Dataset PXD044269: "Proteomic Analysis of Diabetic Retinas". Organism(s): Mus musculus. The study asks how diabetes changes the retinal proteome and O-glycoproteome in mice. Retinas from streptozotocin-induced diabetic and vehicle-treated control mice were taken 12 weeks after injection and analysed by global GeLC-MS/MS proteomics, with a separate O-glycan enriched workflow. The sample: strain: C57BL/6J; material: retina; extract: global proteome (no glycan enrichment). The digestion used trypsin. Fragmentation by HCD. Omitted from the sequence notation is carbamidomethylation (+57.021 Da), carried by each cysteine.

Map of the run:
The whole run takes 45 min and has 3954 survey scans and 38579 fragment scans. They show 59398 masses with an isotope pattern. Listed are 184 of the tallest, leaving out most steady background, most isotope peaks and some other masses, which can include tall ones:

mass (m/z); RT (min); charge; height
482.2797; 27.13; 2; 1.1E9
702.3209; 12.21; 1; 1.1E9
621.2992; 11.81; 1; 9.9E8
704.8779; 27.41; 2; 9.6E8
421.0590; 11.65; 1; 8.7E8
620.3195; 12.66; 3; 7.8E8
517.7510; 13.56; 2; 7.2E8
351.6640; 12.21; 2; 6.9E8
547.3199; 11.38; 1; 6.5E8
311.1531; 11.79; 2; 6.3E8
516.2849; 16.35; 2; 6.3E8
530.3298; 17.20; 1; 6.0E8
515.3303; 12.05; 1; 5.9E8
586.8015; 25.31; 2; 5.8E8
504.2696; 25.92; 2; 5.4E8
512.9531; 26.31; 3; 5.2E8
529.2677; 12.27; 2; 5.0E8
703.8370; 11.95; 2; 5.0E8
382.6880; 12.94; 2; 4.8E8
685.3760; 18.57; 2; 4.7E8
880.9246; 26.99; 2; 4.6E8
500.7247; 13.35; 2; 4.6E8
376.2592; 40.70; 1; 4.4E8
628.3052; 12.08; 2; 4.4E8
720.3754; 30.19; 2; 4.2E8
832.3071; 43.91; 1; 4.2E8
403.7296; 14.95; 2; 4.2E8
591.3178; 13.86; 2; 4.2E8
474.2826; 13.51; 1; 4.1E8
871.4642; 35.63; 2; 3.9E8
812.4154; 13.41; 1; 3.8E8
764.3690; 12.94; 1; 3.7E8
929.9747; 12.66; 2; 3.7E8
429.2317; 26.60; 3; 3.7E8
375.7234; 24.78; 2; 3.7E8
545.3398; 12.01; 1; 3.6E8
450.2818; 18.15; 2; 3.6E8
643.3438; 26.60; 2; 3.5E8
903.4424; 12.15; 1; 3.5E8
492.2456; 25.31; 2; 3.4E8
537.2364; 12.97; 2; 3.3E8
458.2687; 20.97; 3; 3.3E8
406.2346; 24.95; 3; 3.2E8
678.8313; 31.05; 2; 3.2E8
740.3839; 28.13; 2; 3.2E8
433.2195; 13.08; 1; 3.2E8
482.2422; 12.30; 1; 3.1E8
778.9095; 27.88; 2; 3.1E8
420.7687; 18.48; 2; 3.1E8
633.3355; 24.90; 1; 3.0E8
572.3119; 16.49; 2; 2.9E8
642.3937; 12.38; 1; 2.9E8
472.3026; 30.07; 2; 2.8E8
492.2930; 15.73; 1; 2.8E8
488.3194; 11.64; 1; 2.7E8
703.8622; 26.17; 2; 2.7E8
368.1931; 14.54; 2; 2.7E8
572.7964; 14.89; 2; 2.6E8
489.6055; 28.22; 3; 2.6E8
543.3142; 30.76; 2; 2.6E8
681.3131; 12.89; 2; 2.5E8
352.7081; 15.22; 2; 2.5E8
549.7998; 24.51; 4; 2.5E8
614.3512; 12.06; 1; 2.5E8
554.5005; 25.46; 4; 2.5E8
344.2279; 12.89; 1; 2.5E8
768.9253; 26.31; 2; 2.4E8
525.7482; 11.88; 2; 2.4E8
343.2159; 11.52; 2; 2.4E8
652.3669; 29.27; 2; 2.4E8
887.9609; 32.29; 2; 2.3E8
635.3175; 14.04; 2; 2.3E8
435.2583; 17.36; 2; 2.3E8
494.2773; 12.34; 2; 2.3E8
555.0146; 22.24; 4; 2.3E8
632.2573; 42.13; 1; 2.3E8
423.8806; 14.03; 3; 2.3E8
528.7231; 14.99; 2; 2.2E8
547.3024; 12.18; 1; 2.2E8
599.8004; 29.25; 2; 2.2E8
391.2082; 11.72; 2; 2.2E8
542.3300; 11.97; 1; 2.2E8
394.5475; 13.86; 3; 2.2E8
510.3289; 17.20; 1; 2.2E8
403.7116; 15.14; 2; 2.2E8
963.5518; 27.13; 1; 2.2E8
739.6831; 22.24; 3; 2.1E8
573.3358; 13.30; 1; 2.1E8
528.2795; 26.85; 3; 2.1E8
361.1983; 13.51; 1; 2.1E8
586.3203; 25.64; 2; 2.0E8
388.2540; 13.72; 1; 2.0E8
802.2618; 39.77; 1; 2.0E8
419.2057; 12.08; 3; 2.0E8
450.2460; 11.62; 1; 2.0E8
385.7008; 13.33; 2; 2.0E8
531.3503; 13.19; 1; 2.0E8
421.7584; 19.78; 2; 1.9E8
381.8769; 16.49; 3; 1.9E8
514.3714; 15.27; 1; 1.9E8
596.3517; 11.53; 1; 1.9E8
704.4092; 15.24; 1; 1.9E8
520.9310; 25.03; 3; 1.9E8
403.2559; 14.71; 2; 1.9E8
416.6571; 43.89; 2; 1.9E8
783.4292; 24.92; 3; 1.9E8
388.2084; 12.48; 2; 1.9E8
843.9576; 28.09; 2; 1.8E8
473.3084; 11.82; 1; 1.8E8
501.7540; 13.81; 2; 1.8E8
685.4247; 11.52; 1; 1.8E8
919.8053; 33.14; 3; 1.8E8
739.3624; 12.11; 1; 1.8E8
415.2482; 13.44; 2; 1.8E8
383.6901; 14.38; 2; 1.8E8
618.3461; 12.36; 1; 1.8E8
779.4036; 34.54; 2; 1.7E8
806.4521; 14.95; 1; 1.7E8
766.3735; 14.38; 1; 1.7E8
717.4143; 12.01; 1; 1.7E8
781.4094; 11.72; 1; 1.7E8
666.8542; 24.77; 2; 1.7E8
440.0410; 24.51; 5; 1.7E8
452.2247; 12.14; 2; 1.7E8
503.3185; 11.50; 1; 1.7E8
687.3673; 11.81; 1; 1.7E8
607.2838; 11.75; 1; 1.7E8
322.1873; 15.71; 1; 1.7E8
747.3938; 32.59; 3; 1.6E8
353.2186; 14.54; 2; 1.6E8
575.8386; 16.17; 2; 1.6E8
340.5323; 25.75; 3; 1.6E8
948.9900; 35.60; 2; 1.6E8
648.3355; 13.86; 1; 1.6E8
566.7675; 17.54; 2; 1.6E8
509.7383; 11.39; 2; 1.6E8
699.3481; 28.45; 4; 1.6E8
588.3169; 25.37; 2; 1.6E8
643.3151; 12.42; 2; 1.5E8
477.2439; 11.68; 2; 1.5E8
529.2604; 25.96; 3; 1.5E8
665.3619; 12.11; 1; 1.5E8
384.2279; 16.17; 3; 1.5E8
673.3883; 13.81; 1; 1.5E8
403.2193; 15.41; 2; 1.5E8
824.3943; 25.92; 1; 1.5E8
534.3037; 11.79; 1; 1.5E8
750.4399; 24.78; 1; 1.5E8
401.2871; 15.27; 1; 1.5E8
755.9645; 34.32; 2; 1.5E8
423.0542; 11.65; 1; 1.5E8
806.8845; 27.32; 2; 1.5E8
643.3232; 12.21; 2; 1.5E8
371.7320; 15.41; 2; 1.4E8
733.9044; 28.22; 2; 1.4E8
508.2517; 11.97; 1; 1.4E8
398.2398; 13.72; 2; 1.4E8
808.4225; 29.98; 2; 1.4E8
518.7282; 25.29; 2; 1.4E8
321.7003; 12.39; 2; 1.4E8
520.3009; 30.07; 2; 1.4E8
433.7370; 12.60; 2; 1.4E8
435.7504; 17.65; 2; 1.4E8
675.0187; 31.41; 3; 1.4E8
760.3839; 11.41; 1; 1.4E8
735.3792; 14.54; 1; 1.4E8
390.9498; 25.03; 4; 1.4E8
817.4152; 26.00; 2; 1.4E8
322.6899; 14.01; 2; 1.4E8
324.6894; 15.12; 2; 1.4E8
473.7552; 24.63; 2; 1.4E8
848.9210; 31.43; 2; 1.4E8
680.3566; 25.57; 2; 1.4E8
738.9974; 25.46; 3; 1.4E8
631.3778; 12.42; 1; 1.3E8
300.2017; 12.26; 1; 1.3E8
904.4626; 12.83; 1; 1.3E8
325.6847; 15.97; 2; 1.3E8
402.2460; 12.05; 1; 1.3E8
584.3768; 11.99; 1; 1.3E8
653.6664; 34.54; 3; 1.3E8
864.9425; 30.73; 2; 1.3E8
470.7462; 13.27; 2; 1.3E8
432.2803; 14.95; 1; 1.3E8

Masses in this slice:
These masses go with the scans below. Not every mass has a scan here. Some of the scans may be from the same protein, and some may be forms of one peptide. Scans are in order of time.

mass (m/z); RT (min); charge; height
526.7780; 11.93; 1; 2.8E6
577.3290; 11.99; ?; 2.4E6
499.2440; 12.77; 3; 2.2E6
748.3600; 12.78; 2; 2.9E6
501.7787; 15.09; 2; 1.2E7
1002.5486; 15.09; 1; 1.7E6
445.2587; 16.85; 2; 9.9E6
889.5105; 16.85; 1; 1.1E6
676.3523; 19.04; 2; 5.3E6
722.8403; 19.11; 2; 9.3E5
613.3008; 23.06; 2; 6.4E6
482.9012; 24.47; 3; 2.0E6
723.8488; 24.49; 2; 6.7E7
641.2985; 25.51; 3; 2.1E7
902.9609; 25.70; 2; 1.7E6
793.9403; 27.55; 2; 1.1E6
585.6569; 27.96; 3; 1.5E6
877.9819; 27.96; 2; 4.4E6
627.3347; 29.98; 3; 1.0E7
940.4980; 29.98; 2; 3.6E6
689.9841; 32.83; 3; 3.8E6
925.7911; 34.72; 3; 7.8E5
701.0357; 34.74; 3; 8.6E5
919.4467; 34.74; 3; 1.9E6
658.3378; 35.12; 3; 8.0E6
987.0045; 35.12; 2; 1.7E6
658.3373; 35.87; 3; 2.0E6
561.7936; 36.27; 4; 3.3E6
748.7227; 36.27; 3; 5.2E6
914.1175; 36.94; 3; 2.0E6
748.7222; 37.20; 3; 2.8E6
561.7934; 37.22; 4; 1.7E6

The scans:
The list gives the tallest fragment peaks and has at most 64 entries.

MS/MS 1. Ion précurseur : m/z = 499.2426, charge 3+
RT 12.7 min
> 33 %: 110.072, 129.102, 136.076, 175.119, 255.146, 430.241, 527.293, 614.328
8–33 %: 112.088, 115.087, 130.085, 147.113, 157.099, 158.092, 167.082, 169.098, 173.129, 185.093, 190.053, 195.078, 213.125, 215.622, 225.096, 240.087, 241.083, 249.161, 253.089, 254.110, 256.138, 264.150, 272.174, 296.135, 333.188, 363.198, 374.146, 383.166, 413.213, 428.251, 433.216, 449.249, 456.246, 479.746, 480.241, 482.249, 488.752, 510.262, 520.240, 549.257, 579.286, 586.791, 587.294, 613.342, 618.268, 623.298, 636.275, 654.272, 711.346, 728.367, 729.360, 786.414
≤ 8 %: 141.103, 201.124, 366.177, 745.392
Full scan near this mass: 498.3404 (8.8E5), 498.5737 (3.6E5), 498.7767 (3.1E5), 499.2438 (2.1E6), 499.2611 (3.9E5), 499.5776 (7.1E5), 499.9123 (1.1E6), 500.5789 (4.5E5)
Ranking:
#1 GTHSPSSLDSPPASR (99%)
From: Phakinin (Bfsp2, Q6NVD9)
Fragment ions: 430.24 [y4], 175.12 [y1], 110.07 [immonium H], 527.29 [y5], 255.15 [y5-H2O^2], 614.33 [y6], 383.17 [b4], 264.15 [y5^2], 296.14 [b3], 158.09 [y1-NH3], 636.28 [b7-H2O], 225.10 [HS internal], 167.08 [SP-H2O internal], 413.21 [y4-NH3], 185.09 [SP internal], 510.26 [y5-NH3], 169.10 [PA internal], 711.35 [y7-H2O], 215.62 [y4^2], 173.13 [SL-CO internal], 112.09 [immonium R-NH3], 333.19 [y3], 141.10 [PA-CO internal], 201.12 [SL internal]

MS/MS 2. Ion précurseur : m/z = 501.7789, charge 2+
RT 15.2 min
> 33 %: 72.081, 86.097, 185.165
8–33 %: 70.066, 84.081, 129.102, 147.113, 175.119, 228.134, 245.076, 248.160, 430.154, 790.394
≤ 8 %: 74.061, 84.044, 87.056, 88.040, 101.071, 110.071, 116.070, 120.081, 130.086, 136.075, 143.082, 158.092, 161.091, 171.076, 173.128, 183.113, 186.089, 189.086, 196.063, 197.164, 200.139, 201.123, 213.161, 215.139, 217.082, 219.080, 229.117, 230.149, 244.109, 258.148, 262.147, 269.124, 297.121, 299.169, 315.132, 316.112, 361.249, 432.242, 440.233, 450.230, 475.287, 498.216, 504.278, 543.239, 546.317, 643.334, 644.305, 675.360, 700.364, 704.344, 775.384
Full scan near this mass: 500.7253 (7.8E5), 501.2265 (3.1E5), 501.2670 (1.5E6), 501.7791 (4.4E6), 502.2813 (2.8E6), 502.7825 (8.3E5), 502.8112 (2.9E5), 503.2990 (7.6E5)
Ranking:
#1 VIDEANLTK (99%)
From: Phakinin (Bfsp2, Q6NVD9)
Fragment ions: 86.10 [immonium L/I], 185.17 [a2], 72.08 [immonium V], 129.10 [y1-H2O], 245.08 [DE internal], 84.08 [immonium K-NH3], 147.11 [y1], 430.15 [DEAN internal], 248.16 [y2], 228.13 [NL internal], 790.39 [y7], 213.16 [b2], 316.11 [DEA internal], 546.32 [y5], 201.12 [ID-CO internal], 130.09 [y1-NH3], 74.06 [immonium T], 361.25 [y3], 186.09 [AN internal], 158.09 [AN-CO internal], 475.29 [y4], 229.12 [ID internal], 217.08 [DE-CO internal], 675.36 [y6], 84.04 [immonium E-H2O], 299.17 [ANL internal], 200.14 [NL-CO internal], 215.14 [LT internal], 230.15 [y2-H2O], 87.06 [immonium N], 88.04 [immonium D]

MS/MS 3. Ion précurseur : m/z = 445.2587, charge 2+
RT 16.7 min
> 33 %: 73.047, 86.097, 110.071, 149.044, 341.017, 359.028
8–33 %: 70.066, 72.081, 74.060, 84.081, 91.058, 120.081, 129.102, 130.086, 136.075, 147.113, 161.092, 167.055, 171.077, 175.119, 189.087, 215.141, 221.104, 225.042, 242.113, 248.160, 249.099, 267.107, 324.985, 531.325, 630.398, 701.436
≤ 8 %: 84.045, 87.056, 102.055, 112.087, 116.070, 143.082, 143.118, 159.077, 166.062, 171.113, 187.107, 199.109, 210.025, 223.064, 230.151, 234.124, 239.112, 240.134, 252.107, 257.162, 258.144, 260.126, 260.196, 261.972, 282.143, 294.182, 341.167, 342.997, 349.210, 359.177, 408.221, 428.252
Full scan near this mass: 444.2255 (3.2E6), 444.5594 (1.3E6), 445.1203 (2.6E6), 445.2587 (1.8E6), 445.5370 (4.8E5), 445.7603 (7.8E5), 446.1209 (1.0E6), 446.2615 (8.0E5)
Ranking:
#1 TSAVGSLVR (99%)
From: Phakinin (Bfsp2, Q6NVD9)
Fragment ions: 86.10 [immonium L/I], 171.08 [b2-H2O], 531.33 [y5], 175.12 [y1], 242.11 [b3-H2O], 161.09 [a2], 72.08 [immonium V], 74.06 [a1], 189.09 [b2], 630.40 [y6], 701.44 [y7], 240.13 [SAV-H2O internal], 260.13 [b3], 257.16 [y2-NH3], 258.14 [SAV internal], 112.09 [immonium R-NH3]

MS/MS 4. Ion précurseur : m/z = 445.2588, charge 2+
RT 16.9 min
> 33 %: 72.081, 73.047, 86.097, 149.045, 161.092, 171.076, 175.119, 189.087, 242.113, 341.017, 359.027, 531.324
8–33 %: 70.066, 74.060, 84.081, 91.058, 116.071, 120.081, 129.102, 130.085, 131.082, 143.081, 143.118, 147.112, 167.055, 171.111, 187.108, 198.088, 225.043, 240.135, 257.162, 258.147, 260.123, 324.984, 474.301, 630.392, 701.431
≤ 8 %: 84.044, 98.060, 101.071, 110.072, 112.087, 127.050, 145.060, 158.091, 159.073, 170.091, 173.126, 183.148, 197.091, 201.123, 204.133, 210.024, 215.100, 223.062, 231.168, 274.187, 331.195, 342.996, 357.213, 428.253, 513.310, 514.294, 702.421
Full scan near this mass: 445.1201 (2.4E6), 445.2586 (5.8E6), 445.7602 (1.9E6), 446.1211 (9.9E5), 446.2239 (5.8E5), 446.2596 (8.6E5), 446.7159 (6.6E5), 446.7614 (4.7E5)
Same precursor as scan 3 and at about the same time. Recurring here: that scan's b2, b3, y1, y5, y6 and y7.
Ranking:
#1 TSAVGSLVR (99%)
From: Phakinin (Bfsp2, Q6NVD9)
Fragment ions: 171.08 [b2-H2O], 531.32 [y5], 242.11 [b3-H2O], 161.09 [a2], 86.10 [immonium L/I], 175.12 [y1], 72.08 [immonium V], 189.09 [b2], 74.06 [a1], 630.39 [y6], 701.43 [y7], 143.12 [AV-CO internal], 260.12 [b3], 257.16 [y2-NH3], 474.30 [y4], 171.11 [AV internal], 201.12 [SL internal], 173.13 [SL-CO internal], 158.09 [y1-NH3], 145.06 [GS internal], 514.29 [y5-NH3], 357.21 [VGSL internal], 274.19 [y2], 127.05 [GS-H2O internal], 112.09 [immonium R-NH3], 513.31 [y5-H2O]

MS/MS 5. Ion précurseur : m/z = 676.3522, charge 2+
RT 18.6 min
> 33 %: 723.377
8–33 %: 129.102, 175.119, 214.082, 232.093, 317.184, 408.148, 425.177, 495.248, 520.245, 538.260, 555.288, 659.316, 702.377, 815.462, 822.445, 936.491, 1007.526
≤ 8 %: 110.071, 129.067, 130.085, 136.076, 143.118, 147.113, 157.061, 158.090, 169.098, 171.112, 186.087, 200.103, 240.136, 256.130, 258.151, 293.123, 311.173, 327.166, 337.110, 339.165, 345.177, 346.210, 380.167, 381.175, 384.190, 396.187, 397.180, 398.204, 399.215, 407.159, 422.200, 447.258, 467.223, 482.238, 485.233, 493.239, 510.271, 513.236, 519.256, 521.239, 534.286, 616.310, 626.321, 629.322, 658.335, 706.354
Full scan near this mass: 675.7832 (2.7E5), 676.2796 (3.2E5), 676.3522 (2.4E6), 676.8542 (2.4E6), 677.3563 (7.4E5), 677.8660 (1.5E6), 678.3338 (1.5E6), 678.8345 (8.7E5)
Ranking:
#1 SSGLANVPAPGPER (99%)
From: Phakinin (Bfsp2, Q6NVD9)
Fragment ions: 723.38 [y7], 175.12 [y1], 555.29 [y5], 214.08 [b3-H2O], 538.26 [y5-NH3], 936.49 [y9], 1007.53 [y10], 232.09 [b3], 822.45 [y8], 317.18 [a4], 398.20 [b5-H2O], 186.09 [AN internal], 381.18 [PGPE internal], 169.10 [PA internal], 143.12 [GL-CO internal], 157.06 [b2-H2O], 626.32 [y6], 311.17 [NVP internal], 706.35 [y7-NH3], 345.18 [b4], 171.11 [GL internal], 384.19 [y3-NH3], 158.09 [y1-NH3], 327.17 [b4-H2O], 629.32 [b7]

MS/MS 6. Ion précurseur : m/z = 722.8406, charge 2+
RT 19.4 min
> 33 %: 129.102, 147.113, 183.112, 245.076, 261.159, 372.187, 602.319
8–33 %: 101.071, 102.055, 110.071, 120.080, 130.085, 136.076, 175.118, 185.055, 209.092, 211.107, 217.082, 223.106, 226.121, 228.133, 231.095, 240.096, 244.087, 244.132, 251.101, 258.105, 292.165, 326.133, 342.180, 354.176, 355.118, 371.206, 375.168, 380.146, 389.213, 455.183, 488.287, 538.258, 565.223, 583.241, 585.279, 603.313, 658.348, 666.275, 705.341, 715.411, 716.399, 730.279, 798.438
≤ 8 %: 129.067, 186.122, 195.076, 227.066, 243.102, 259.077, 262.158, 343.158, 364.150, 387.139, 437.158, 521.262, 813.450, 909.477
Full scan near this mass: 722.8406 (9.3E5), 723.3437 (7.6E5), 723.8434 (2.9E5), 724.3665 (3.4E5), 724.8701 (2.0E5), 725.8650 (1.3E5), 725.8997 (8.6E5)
Ranking:
#1 (pyro)-EVDEQM(ox)LNVQNK (75%)
#2 other (25%)
From: Tubulin beta-5 chain (Tubb5, P99024) (or a close relative), if the peptide is right
Fragment ions: 129.10 [y1-H2O], 261.16 [y2], 372.19 [y3-NH3], 183.11 [a2], 147.11 [y1], 602.32 [y5], 371.21 [y3-H2O], 326.13 [b3], 389.21 [y3], 715.41 [y6], 211.11 [b2], 488.29 [y4], 130.09 [y1-NH3], 730.28 [b6], 102.06 [immonium E], 101.07 [immonium Q], 455.18 [b4], 244.13 [y2-NH3], 666.28 [b6-CH4SO], 342.18 [NVQ internal], 375.17 [M(ox)LN internal], 583.24 [b5], 565.22 [b5-H2O]

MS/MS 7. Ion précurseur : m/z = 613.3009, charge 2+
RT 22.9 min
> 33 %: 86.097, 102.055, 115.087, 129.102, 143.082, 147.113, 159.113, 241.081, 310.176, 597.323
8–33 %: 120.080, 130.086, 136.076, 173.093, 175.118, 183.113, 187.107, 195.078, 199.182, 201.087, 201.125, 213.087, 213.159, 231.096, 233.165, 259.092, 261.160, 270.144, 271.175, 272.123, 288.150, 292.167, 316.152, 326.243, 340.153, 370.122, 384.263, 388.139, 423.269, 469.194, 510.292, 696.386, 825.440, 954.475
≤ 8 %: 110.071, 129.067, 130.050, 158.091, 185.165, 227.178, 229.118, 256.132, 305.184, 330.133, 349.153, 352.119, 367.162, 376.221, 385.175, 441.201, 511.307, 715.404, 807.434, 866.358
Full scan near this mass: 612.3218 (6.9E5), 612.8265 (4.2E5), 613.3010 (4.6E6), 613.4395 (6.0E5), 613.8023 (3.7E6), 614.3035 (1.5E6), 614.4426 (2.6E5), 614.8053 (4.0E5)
Ranking:
#1 AAEEEVSSLYK (99%)
From: Phakinin (Bfsp2, Q6NVD9)
Fragment ions: 115.09 [a2], 143.08 [b2], 310.18 [y2], 597.32 [y5], 102.06 [immonium E], 159.11 [VS-CO internal], 129.10 [y1-H2O], 86.10 [immonium L/I], 147.11 [y1], 241.08 [EE-H2O internal], 259.09 [EE internal], 696.39 [y6], 510.29 [y4], 201.09 [AE internal], 187.11 [VS internal], 173.09 [AE-CO internal], 825.44 [y7], 136.08 [immonium Y], 130.09 [y1-NH3], 954.48 [y8], 272.12 [b3], 231.10 [EE-CO internal], 316.15 [EVS internal], 292.17 [y2-H2O], 183.11 [SL-H2O internal], 201.13 [SL internal], 229.12 [EV internal]

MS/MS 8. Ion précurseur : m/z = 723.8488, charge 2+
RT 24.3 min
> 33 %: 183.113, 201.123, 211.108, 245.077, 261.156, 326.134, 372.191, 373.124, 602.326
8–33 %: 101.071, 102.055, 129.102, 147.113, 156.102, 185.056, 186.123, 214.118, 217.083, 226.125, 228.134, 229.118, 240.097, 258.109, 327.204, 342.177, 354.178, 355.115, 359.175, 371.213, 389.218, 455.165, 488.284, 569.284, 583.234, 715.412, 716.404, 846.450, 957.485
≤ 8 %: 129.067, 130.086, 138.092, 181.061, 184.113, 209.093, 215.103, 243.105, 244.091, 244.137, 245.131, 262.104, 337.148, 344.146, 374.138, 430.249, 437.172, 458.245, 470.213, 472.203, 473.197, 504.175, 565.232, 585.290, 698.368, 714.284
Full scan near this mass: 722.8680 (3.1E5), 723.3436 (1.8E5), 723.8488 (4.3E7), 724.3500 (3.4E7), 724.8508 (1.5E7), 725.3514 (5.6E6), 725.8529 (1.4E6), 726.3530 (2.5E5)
Ranking:
#1 EVDEQMLNVQNK (99%)
From: Tubulin beta-5 chain (Tubb5, P99024) (or a close relative)
Fragment ions: 201.12 [a2], 245.08 [DE internal], 372.19 [y3-NH3], 261.16 [y2], 211.11 [b2-H2O], 326.13 [b3-H2O], 602.33 [y5], 228.13 [LN internal], 129.10 [y1-H2O], 715.41 [y6], 488.28 [y4], 389.22 [y3], 359.18 [MLN internal], 217.08 [DE-CO internal], 102.06 [a1], 846.45 [y7], 240.10 [EQ-H2O internal], 101.07 [immonium Q], 258.11 [EQ internal], 147.11 [y1], 342.18 [NVQ internal], 186.12 [NV-CO internal], 229.12 [b2], 214.12 [NV internal], 957.49 [y8-NH3], 327.20 [LNV internal], 583.23 [b5-H2O], 458.25 [MLNV internal], 130.09 [y1-NH3], 504.18 [DEQM internal], 245.13 [ML internal], 344.15 [b3], 714.28 [b6-H2O], 472.20 [VDEQ internal], 215.10 [VD internal]

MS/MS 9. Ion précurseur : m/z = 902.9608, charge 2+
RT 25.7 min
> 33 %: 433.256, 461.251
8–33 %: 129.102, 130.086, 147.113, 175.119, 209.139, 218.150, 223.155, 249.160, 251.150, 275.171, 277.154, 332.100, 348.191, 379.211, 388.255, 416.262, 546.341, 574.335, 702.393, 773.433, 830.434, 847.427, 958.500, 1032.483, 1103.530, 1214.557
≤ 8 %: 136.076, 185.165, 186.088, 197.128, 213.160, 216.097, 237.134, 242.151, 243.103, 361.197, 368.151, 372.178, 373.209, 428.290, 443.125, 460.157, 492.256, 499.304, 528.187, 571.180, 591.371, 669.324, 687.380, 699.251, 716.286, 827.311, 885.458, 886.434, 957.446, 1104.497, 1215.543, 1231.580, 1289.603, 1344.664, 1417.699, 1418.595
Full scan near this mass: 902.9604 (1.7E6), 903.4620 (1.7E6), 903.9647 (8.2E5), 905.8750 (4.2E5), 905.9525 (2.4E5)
Ranking:
#1 (pyro)-EIVHIQAGQCGNQIGAK (35%)
#2 (pyro)-EIVHLQAGQCGNQIGAK (35%)
#3 other (30%)
Mass alone cannot separate the I and L versions.
From: Tubulin beta-5 chain (Tubb5, P99024) (or a close relative), if the peptide is right
Fragment ions for the leading candidate: 461.25 [b4], 433.26 [a4], 702.39 [b6], 275.17 [y3], 574.34 [b5], 129.10 [y1-H2O], 546.34 [a5], 147.11 [y1], 773.43 [b7], 223.16 [HI-CO internal], 388.26 [y4], 958.50 [b9], 130.09 [y1-NH3], 218.15 [y2], 251.15 [HI internal], 1103.53 [y11], 209.14 [VH-CO internal], 1214.56 [y12-NH3], 332.10 [CGN internal], 1032.48 [y10], 379.21 [HIQ internal], 460.16 [QCGN internal], 1289.60 [b12], 687.38 [y7], 237.13 [VH internal], 185.17 [IV-CO internal], 1231.58 [y12], 1344.66 [y13], 242.15 [IQ internal], 197.13 [a2], 186.09 [GQ internal], 213.16 [IV internal]

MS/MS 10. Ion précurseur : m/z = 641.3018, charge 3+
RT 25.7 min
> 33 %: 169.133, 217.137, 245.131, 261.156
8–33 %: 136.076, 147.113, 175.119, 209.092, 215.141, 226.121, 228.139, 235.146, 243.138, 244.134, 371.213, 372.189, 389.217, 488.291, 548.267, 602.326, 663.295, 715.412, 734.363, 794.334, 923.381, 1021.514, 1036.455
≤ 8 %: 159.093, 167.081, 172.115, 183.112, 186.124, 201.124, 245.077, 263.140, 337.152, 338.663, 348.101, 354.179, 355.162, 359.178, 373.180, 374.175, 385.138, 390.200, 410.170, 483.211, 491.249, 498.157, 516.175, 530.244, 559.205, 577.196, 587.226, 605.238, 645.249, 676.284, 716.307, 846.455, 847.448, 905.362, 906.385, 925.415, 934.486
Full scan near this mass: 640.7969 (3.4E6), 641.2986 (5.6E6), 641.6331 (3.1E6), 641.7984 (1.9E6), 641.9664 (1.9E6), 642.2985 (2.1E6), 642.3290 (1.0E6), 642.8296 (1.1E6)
Ranking:
#1 MS(-h2o)M(ox)KEVDEQMLNVQNK (40%)
#2 M(ox)SMKE(-h2o)VDEQMLNVQNK (20%)
#3 M(ox)S(-h2o)MKEVDEQMLNVQNK (15%)
#4 M(ox)SMKEVD(-h2o)EQMLNVQNK (5%)
#5 other (20%)
These differ only in where the modification sits.
From: Tubulin beta-5 chain (Tubb5, P99024) (or a close relative)
Fragment ions for the leading candidate: 261.16 [y2], 372.19 [y3-NH3], 715.41 [y6], 147.11 [y1], 602.33 [y5], 244.13 [y2-NH3], 389.22 [y3], 488.29 [y4], 846.46 [y7], 348.10 [b3], 587.23 [b5-H2O], 605.24 [b5], 410.17 [b7^2]

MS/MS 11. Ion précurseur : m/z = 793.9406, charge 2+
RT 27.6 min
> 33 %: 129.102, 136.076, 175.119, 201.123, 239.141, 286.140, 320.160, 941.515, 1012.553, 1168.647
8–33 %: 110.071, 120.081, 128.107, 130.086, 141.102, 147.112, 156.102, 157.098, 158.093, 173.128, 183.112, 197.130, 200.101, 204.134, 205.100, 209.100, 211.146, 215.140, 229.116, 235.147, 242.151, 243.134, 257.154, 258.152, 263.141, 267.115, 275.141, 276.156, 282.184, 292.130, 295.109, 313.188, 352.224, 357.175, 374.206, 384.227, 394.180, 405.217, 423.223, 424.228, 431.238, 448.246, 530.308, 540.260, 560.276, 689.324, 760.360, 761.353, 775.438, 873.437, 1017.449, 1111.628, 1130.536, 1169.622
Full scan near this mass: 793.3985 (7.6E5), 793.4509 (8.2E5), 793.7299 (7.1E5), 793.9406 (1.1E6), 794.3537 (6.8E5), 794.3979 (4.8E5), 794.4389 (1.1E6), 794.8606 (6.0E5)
Ranking:
#1 GVYVGVAPSGGIGGLGAR (90%)
From: Phakinin (Bfsp2, Q6NVD9)
Fragment ions: 136.08 [immonium Y], 941.52 [y11], 129.10 [a2], 1012.55 [y12], 175.12 [y1], 1168.65 [y14], 320.16 [b3], 157.10 [b2], 158.09 [y1-NH3], 242.15 [LGA internal], 1111.63 [y13], 530.31 [y6]

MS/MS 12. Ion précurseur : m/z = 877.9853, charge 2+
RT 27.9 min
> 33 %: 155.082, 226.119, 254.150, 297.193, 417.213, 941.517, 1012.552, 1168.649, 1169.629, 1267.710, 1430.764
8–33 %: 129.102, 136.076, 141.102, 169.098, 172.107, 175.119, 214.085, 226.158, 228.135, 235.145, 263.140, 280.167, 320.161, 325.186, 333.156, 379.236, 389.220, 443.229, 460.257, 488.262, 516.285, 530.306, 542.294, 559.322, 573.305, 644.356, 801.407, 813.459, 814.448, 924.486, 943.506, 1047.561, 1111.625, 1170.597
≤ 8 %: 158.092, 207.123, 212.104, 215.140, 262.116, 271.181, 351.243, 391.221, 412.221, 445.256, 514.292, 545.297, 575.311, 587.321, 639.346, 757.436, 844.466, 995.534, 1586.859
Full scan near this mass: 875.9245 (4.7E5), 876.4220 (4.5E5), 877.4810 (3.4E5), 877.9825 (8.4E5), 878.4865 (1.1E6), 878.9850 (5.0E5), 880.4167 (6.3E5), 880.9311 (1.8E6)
Relative to scan 11, this peptide measures about 168.09 Da heavier. Shared peaks include scan 11's y1, y6, y11, y12, y13 and y14. Shifted by that mass: that scan's b2 to 325.19 (b4 here).
Ranking:
#1 APGVYVGVAPSGGIGGLGAR (99%)
From: Phakinin (Bfsp2, Q6NVD9)
Fragment ions: 1168.65 [y14], 941.52 [y11], 254.15 [PGV internal], 1012.55 [y12], 297.19 [a4], 1267.71 [y15], 155.08 [PG internal], 226.12 [b3], 1430.76 [y16], 417.21 [PGVY internal], 325.19 [b4], 175.12 [y1], 136.08 [immonium Y], 169.10 [b2], 1111.63 [y13], 814.45 [b9], 141.10 [a2], 263.14 [VY internal], 320.16 [GVY internal], 516.29 [PGVYV internal], 924.49 [y11-NH3], 559.32 [a6], 235.15 [VY-CO internal], 228.14 [GVA internal], 530.31 [y6], 573.31 [PGVYVG internal], 844.47 [y10], 757.44 [y9], 995.53 [y12-NH3], 587.32 [b6], 158.09 [y1-NH3], 1586.86 [y18], 412.22 [PSGGI internal]

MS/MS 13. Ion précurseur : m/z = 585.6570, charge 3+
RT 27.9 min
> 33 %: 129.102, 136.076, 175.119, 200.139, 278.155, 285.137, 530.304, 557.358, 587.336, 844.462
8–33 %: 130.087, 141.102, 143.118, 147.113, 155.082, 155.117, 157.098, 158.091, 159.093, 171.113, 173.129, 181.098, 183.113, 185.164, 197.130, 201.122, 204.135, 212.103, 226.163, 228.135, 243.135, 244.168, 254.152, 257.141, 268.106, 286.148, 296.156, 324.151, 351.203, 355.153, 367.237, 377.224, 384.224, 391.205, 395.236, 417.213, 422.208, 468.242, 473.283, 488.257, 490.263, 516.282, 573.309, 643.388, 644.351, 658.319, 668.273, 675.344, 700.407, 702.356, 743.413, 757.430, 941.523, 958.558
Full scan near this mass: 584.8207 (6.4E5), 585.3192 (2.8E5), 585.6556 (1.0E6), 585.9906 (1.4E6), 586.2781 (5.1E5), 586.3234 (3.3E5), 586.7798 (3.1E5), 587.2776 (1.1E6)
Same neutral mass as scan 12, at another charge and at about the same time. Shared peaks include that scan's y1, y6, y9, y10 and y11.
Ranking:
#1 APGVYVGVAPSGGIGGLGAR (99%)
From: Phakinin (Bfsp2, Q6NVD9)
Fragment ions: 530.30 [y6], 175.12 [y1], 136.08 [immonium Y], 844.46 [y10], 757.43 [y9], 228.14 [GVA internal], 254.15 [PGV internal], 473.28 [y5], 941.52 [y11], 286.15 [y3-NH3], 158.09 [y1-NH3], 644.35 [b7], 417.21 [PGVY internal], 257.14 [y6-NH3^2], 141.10 [a2], 700.41 [y8], 743.41 [b8], 488.26 [b5], 516.28 [PGVYV internal], 643.39 [y7]

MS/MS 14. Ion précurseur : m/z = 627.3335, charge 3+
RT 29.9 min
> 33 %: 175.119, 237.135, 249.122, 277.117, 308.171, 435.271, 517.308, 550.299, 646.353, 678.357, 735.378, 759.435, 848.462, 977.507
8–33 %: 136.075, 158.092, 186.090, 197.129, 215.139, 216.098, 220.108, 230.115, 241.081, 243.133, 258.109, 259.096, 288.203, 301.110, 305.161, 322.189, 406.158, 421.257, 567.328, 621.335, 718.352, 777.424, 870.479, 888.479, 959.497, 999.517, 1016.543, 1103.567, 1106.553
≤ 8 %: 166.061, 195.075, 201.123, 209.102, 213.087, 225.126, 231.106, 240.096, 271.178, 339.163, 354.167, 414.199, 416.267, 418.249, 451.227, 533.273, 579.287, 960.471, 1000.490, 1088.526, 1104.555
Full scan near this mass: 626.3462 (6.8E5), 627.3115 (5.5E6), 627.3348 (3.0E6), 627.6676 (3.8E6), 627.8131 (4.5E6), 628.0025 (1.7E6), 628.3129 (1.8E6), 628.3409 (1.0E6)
Ranking:
#1 VHALEQVSQELETQLR (99%)
From: Phakinin (Bfsp2, Q6NVD9)
Fragment ions: 175.12 [y1], 550.30 [b5], 678.36 [b6], 646.35 [y5], 759.44 [y6], 308.17 [b3], 517.31 [y4], 237.14 [b2], 888.48 [y7], 621.34 [p-H2O^3], 421.26 [b4], 322.19 [HAL internal], 215.14 [LE-CO internal], 158.09 [y1-NH3], 1103.57 [y9], 216.10 [SQ internal], 777.42 [b7], 288.20 [y2], 999.52 [y8-NH3], 243.13 [LE internal], 1016.54 [y8], 258.11 [EQ internal], 870.48 [y7-H2O], 230.12 [TQ internal], 240.10 [EQ-H2O internal], 451.23 [HALE internal], 271.18 [y2-NH3], 416.27 [y3], 209.10 [HA internal]

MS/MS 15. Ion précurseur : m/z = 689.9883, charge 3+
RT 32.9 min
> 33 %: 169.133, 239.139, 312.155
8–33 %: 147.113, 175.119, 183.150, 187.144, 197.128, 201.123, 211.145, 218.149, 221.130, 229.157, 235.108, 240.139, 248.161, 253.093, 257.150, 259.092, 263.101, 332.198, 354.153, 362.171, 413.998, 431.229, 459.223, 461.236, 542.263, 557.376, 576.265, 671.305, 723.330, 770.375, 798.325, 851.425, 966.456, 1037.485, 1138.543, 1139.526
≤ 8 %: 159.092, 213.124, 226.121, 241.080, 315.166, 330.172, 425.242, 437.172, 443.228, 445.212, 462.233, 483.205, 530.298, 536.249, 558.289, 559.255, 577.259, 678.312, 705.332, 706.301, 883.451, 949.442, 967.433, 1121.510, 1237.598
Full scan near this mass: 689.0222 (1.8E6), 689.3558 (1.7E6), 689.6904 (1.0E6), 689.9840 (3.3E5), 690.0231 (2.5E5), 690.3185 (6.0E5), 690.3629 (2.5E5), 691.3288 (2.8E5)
Ranking:
#1 DHTTVEDLGGCLVEYMTK (90%)
From: Phakinin (Bfsp2, Q6NVD9)
Fragment ions: 1139.53 [y10-H2O], 147.11 [y1], 798.33 [b7], 253.09 [b2], 362.17 [y3-NH3], 542.26 [y4], 248.16 [y2], 770.38 [y6], 671.31 [y5], 536.25 [b5-H2O], 883.45 [y7]

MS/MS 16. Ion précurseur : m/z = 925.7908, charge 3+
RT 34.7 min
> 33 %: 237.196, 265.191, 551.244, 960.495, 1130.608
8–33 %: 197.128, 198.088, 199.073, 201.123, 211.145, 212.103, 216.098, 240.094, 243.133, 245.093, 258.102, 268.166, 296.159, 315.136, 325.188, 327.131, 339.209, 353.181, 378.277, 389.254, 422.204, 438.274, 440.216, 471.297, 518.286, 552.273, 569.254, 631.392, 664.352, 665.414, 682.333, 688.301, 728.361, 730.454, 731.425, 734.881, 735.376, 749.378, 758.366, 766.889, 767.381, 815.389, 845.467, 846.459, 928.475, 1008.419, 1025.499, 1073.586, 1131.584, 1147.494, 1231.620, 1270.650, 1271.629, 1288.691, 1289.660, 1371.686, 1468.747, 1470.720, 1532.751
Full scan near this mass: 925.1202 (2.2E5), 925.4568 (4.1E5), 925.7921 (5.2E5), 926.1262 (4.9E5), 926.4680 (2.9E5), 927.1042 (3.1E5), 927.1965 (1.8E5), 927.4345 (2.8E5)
Ranking:
#1 Q(deam)LAGSELEQADVPM(ox)GTGLDDVLETIR selected as M+1 (55%)
#2 QLAGSELEQADVPM(ox)GTGLDDVLETIR selected as M+2 (35%)
Deamidation and a 13C precursor both add about 1 Da.
From: Phakinin (Bfsp2, Q6NVD9)
Fragment ions for the leading candidate: 960.50 [y8], 1130.61 [y10], 1288.69 [y12], 353.18 [b4-H2O], 296.16 [b3-H2O], 845.47 [y7], 730.45 [y6], 440.22 [b5-H2O], 569.25 [b6-H2O], 766.89 [y14^2], 389.25 [y3], 1073.59 [y9], 1532.75 [y14], 518.29 [y4], 198.09 [AGS-H2O internal], 758.37 [y14-NH3^2], 243.13 [b2], 1271.63 [y12-NH3], 216.10 [AGS internal], 682.33 [b7-H2O], 1270.65 [y12-H2O]

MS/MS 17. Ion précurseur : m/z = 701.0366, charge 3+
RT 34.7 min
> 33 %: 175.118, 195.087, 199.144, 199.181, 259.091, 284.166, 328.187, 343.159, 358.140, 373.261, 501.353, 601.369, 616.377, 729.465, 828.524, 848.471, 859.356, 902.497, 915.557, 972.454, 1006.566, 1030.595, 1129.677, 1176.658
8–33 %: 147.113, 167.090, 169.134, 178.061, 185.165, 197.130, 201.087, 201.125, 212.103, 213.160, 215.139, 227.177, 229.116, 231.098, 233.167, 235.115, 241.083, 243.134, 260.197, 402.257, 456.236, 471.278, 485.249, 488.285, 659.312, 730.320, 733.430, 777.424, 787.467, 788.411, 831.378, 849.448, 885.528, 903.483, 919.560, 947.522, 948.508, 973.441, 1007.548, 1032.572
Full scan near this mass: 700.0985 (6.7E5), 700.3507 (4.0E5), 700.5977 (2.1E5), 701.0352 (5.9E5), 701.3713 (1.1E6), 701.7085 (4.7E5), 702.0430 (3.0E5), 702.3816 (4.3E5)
Ranking:
#1 GHYTE(me)GAELVDSVLDVVRK (75%)
#2 GHYTEGAE(me)LVDSVLDVVRK (10%)
#3 other (15%)
These differ only in where the modification sits.
From: Tubulin beta-5 chain (Tubb5, P99024) (or a close relative)
Fragment ions for the leading candidate: 859.36 [b8], 1030.60 [y9], 195.09 [b2], 729.47 [y6], 501.35 [y4], 616.38 [y5], 915.56 [y8], 972.45 [b9], 828.52 [y7], 1129.68 [y10], 328.19 [LVD internal], 147.11 [y1], 730.32 [b7], 167.09 [a2]

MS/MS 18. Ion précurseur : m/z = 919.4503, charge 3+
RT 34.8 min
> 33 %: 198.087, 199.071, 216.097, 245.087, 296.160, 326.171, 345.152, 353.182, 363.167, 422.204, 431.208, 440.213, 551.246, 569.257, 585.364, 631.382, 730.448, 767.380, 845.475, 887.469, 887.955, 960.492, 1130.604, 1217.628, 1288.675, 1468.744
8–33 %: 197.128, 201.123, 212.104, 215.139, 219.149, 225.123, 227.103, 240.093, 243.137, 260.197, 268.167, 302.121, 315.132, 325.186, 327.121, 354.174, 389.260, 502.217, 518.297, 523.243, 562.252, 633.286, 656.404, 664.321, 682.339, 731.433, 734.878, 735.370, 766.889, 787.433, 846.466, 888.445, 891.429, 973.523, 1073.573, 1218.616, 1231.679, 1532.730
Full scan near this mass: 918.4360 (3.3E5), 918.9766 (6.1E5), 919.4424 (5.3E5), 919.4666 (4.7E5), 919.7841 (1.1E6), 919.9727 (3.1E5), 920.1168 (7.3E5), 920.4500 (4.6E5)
Ranking:
#1 (pyro)-QLAGSELEQADVPM(ox)GTGLDDVLETIR (99%)
From: Phakinin (Bfsp2, Q6NVD9)
Fragment ions: 551.25 [b6-H2O], 1288.68 [y12], 353.18 [b4], 960.49 [y8], 216.10 [AGS internal], 1130.60 [y10], 296.16 [b3], 422.20 [b5-H2O], 845.48 [y7], 730.45 [y6], 198.09 [AGS-H2O internal], 440.21 [b5], 631.38 [y5], 569.26 [b6], 518.30 [y4], 766.89 [y14^2], 268.17 [a3], 315.13 [QAD internal], 1073.57 [y9], 325.19 [a4], 197.13 [a2], 664.32 [b7-H2O], 682.34 [b7], 225.12 [b2]

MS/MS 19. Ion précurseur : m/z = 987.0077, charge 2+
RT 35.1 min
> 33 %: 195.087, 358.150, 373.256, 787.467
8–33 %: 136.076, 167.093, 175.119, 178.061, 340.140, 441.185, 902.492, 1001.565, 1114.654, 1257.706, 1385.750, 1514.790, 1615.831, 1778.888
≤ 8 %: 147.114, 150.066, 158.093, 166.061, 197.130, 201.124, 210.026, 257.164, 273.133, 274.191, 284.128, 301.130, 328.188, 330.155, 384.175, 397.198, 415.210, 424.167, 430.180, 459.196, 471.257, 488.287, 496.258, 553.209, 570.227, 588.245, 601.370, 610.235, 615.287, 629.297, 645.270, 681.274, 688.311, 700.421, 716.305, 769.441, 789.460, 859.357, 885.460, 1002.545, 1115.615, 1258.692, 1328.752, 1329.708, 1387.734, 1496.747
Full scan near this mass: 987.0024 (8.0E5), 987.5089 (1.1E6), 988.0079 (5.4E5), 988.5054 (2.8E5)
Ranking:
#1 GHYTEGAE(me)LVDSVLDVVR (90%)
From: Tubulin beta-5 chain (Tubb5, P99024) (or a close relative)
Fragment ions: 195.09 [b2], 787.47 [y7], 373.26 [y3], 358.15 [b3], 167.09 [a2], 175.12 [y1], 1385.75 [y13], 1615.83 [y15], 1114.65 [y10], 1001.57 [y9], 340.14 [b3-H2O], 902.49 [y8], 1778.89 [y16], 1257.71 [y11], 1514.79 [y14], 136.08 [immonium Y], 441.19 [b4-H2O], 1328.75 [y12], 459.20 [b4], 488.29 [y4], 301.13 [HY internal], 716.31 [b7], 601.37 [y5], 859.36 [b8], 570.23 [b5-H2O], 257.16 [y2-NH3], 274.19 [y2], 328.19 [AE(me)L internal], 471.26 [y4-NH3], 273.13 [HY-CO internal], 158.09 [y1-NH3], 645.27 [b6], 588.25 [b5], 885.46 [y8-NH3], 330.16 [a3]

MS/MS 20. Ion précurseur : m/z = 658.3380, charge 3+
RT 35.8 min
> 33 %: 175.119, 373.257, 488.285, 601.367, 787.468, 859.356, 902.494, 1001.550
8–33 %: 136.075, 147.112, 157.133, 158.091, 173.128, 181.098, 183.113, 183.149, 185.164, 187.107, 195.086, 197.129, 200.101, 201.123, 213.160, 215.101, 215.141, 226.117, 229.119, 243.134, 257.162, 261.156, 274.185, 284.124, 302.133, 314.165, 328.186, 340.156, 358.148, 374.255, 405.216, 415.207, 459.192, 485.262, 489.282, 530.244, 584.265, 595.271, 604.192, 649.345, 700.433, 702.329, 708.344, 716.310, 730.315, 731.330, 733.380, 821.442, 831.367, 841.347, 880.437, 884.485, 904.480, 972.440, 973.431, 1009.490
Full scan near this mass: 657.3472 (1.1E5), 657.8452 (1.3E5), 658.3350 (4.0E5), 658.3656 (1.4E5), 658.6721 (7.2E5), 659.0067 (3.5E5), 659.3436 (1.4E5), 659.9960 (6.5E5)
Same neutral mass as scan 19, at another charge. A modification may sit on another residue here, which would move the fragments between the two sites. The peaks in common include that scan's y1, y2, y3, y4, y5, y7, y8 and y9.
Ranking:
#1 GHYTE(me)GAELVDSVLDVVR (70%)
#2 GHYTEGAE(me)LVDSVLDVVR (15%)
#3 other (15%)
These differ only in where the modification sits.
From: Tubulin beta-5 chain (Tubb5, P99024) (or a close relative)
Fragment ions for the leading candidate: 902.49 [y8], 601.37 [y5], 175.12 [y1], 859.36 [b8], 787.47 [y7], 373.26 [y3], 488.29 [y4], 1001.55 [y9], 730.32 [b7], 215.14 [EL-CO internal], 243.13 [EL internal], 358.15 [b3], 136.08 [immonium Y], 195.09 [b2], 972.44 [b9], 257.16 [y2-NH3], 700.43 [y6], 201.12 [LD-CO internal], 328.19 [LVD internal], 229.12 [LD internal], 284.12 [TE(me)G-H2O internal], 841.35 [b8-H2O], 215.10 [VD internal], 185.16 [LV-CO internal], 459.19 [b4], 649.35 [y12-NH3^2], 884.49 [y8-H2O], 187.11 [SV internal], 213.16 [LV internal], 274.19 [y2], 302.13 [TE(me)G internal], 158.09 [y1-NH3], 831.37 [a8]

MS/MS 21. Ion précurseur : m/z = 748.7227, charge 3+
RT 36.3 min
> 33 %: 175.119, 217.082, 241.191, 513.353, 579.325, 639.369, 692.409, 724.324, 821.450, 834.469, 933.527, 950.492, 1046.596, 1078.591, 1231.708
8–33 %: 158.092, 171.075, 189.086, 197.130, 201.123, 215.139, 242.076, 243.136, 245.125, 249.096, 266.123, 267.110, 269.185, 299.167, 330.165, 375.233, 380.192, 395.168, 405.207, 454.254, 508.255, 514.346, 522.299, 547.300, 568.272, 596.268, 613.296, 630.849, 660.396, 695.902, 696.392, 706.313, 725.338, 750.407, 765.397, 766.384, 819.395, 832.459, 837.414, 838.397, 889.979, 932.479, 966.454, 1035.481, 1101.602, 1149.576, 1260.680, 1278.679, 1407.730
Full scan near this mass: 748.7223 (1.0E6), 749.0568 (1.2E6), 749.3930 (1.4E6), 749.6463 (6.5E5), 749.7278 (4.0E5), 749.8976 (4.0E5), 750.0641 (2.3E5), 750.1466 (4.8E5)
Ranking:
#1 TDLEHQIESLKEELGFLSR (99%)
From: Phakinin (Bfsp2, Q6NVD9)
Fragment ions: 950.49 [y8], 579.33 [y5], 821.45 [y7], 692.41 [y6], 175.12 [y1], 724.32 [b6], 1078.59 [y9], 217.08 [b2], 837.41 [b7], 596.27 [b5], 266.12 [HQ internal], 1035.48 [b9-H2O], 243.14 [LE internal], 966.45 [b8], 932.48 [y8-H2O], 201.12 [SL internal], 267.11 [EH internal], 249.10 [EH-H2O internal], 215.14 [LE-CO internal], 375.23 [y3], 245.13 [y2-NH3], 330.17 [b3], 568.27 [a5], 522.30 [y4], 630.85 [y11-H2O^2], 395.17 [EHQ internal], 1260.68 [y11-H2O], 189.09 [a2], 158.09 [y1-NH3], 1407.73 [y12], 380.19 [LEH internal], 819.40 [b7-H2O], 706.31 [b6-H2O]

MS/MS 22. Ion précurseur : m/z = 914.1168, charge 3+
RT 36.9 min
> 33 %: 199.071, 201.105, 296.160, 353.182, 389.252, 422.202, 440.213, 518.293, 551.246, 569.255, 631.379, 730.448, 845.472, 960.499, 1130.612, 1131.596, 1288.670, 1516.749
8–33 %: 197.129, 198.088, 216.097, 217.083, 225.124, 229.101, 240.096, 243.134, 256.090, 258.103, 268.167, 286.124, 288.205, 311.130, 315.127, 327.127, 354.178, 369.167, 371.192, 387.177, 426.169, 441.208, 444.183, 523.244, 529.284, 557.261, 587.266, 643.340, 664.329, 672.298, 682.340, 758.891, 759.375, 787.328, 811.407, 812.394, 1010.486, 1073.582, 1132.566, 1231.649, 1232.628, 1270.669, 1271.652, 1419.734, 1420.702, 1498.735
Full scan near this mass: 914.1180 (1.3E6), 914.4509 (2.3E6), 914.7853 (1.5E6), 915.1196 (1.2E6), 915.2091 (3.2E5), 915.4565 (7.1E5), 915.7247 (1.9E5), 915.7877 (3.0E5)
Relative to scan 18, the neutral mass is about 16.00 Da lighter. Recurring here: scan 18's y4, y5, y6, y7, y8, y9, y10 and y12. Shifted by that mass, divided by the ion's charge: scan 18's y14^2 to 758.89.
Ranking:
#1 (pyro)-QLAGSELEQADVPMGTGLDDVLETIR (99%)
From: Phakinin (Bfsp2, Q6NVD9)
Fragment ions: 551.25 [b6-H2O], 1516.75 [y14], 960.50 [y8], 730.45 [y6], 353.18 [b4], 422.20 [b5-H2O], 296.16 [b3], 845.47 [y7], 1288.67 [y12], 1130.61 [y10], 631.38 [y5], 569.26 [b6], 201.11 [PM-CO internal], 199.07 [SE-H2O internal], 389.25 [y3], 440.21 [b5], 518.29 [y4], 1498.74 [y14-H2O], 198.09 [AGS-H2O internal], 1419.73 [y13], 682.34 [b7], 229.10 [PM internal], 1073.58 [y9], 286.12 [PMG internal], 1231.65 [y11], 268.17 [a3], 243.13 [EL internal], 197.13 [a2], 664.33 [b7-H2O], 1270.67 [y12-H2O], 758.89 [y14^2], 1010.49 [b10], 371.19 [LEQ internal], 288.21 [y2], 216.10 [AGS internal], 1271.65 [y12-NH3], 225.12 [b2], 217.08 [SE internal]

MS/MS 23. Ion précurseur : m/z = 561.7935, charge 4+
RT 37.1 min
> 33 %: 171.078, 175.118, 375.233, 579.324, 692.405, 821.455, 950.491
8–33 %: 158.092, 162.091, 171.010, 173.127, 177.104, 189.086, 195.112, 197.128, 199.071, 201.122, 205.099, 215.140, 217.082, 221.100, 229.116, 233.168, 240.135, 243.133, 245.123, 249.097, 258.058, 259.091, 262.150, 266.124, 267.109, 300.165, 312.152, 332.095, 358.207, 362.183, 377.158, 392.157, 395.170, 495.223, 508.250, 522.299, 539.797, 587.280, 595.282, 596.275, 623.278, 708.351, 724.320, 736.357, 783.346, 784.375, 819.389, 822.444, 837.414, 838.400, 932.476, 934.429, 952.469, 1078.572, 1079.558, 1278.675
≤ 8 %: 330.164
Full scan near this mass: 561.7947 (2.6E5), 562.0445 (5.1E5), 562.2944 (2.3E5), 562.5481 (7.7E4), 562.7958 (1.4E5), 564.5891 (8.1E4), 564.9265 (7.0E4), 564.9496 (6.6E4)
Same neutral mass as scan 21, at another charge. Shared peaks include scan 21's b7, y1, y3, y4, y5, y6, y7 and y8.
Ranking:
#1 TDLEHQIESLKEELGFLSR (99%)
From: Phakinin (Bfsp2, Q6NVD9)
Fragment ions: 579.32 [y5], 950.49 [y8], 692.41 [y6], 821.46 [y7], 375.23 [y3], 175.12 [y1], 217.08 [b2], 201.12 [SL internal], 189.09 [a2], 262.15 [y2], 508.25 [LEHQ internal], 266.12 [HQ internal], 522.30 [y4], 724.32 [b6], 267.11 [EH internal], 249.10 [EH-H2O internal], 932.48 [y8-H2O], 173.13 [SL-CO internal], 158.09 [y1-NH3], 837.41 [b7], 259.09 [EE internal], 245.12 [y2-NH3], 199.07 [b2-H2O], 229.12 [DL internal], 215.14 [LE-CO internal], 358.21 [y3-NH3], 205.10 [GF internal], 243.13 [LE internal], 539.80 [y9^2], 312.15 [b3-H2O], 819.39 [b7-H2O], 330.16 [b3]

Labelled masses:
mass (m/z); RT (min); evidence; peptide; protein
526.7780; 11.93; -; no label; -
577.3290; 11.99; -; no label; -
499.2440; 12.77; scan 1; GTHSPSSLDSPPASR; Bfsp2
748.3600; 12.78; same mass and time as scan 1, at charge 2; GTHSPSSLDSPPASR; Bfsp2
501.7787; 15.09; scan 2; VIDEANLTK; Bfsp2
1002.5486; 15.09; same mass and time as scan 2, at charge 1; VIDEANLTK; Bfsp2
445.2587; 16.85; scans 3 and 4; TSAVGSLVR; Bfsp2
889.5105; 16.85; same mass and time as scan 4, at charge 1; TSAVGSLVR; Bfsp2
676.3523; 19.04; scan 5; SSGLANVPAPGPER; Bfsp2
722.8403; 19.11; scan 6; (pyro)-EVDEQM(ox)LNVQNK (uncertain); Tubb5 (or a close relative), if the peptide is right
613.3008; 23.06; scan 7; AAEEEVSSLYK; Bfsp2
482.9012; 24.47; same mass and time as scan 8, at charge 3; EVDEQMLNVQNK; Tubb5 (or a close relative)
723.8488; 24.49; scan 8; EVDEQMLNVQNK; Tubb5 (or a close relative)
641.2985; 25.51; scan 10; MS(-h2o)M(ox)KEVDEQMLNVQNK (site uncertain); Tubb5 (or a close relative)
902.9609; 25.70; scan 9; (pyro)-EIVHIQAGQCGNQIGAK (only a guess); Tubb5 (or a close relative), if the peptide is right
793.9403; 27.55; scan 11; GVYVGVAPSGGIGGLGAR; Bfsp2
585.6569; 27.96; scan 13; APGVYVGVAPSGGIGGLGAR; Bfsp2
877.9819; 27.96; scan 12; APGVYVGVAPSGGIGGLGAR; Bfsp2
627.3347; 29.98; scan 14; VHALEQVSQELETQLR; Bfsp2
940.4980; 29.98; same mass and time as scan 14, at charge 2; VHALEQVSQELETQLR; Bfsp2
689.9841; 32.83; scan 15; DHTTVEDLGGCLVEYMTK; Bfsp2
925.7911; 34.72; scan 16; Q(deam)LAGSELEQADVPM(ox)GTGLDDVLETIR selected as M+1 (uncertain); Bfsp2
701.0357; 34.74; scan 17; GHYTE(me)GAELVDSVLDVVRK (site uncertain); Tubb5 (or a close relative)
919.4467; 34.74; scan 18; (pyro)-QLAGSELEQADVPM(ox)GTGLDDVLETIR; Bfsp2
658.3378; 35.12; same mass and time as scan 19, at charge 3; GHYTEGAE(me)LVDSVLDVVR; Tubb5 (or a close relative)
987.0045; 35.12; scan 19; GHYTEGAE(me)LVDSVLDVVR; Tubb5 (or a close relative)
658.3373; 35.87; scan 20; GHYTE(me)GAELVDSVLDVVR (site uncertain); Tubb5 (or a close relative)
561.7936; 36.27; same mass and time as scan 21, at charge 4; TDLEHQIESLKEELGFLSR; Bfsp2
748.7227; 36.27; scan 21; TDLEHQIESLKEELGFLSR; Bfsp2
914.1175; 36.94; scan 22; (pyro)-QLAGSELEQADVPMGTGLDDVLETIR; Bfsp2
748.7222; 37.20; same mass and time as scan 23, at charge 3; TDLEHQIESLKEELGFLSR; Bfsp2
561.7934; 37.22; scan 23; TDLEHQIESLKEELGFLSR; Bfsp2

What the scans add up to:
- Scans 1, 2, 3, 4, 5, 7, 11, 12, 13, 14, 15, 16, 18, 21, 22 and 23: 11 peptides of Phakinin (Bfsp2, Q6NVD9). These scans cover residues 30-73, 91-138, 202-240 and 252-277 of its 416 residues.
- Scans 8, 10, 17, 19 and 20: 4 peptides of Tubulin beta-5 chain (Tubb5, P99024). These scans cover residues 104-122 and 321-336 of its 444 residues. Each could also come from a close relative. Scans 6 and 9 may belong here too.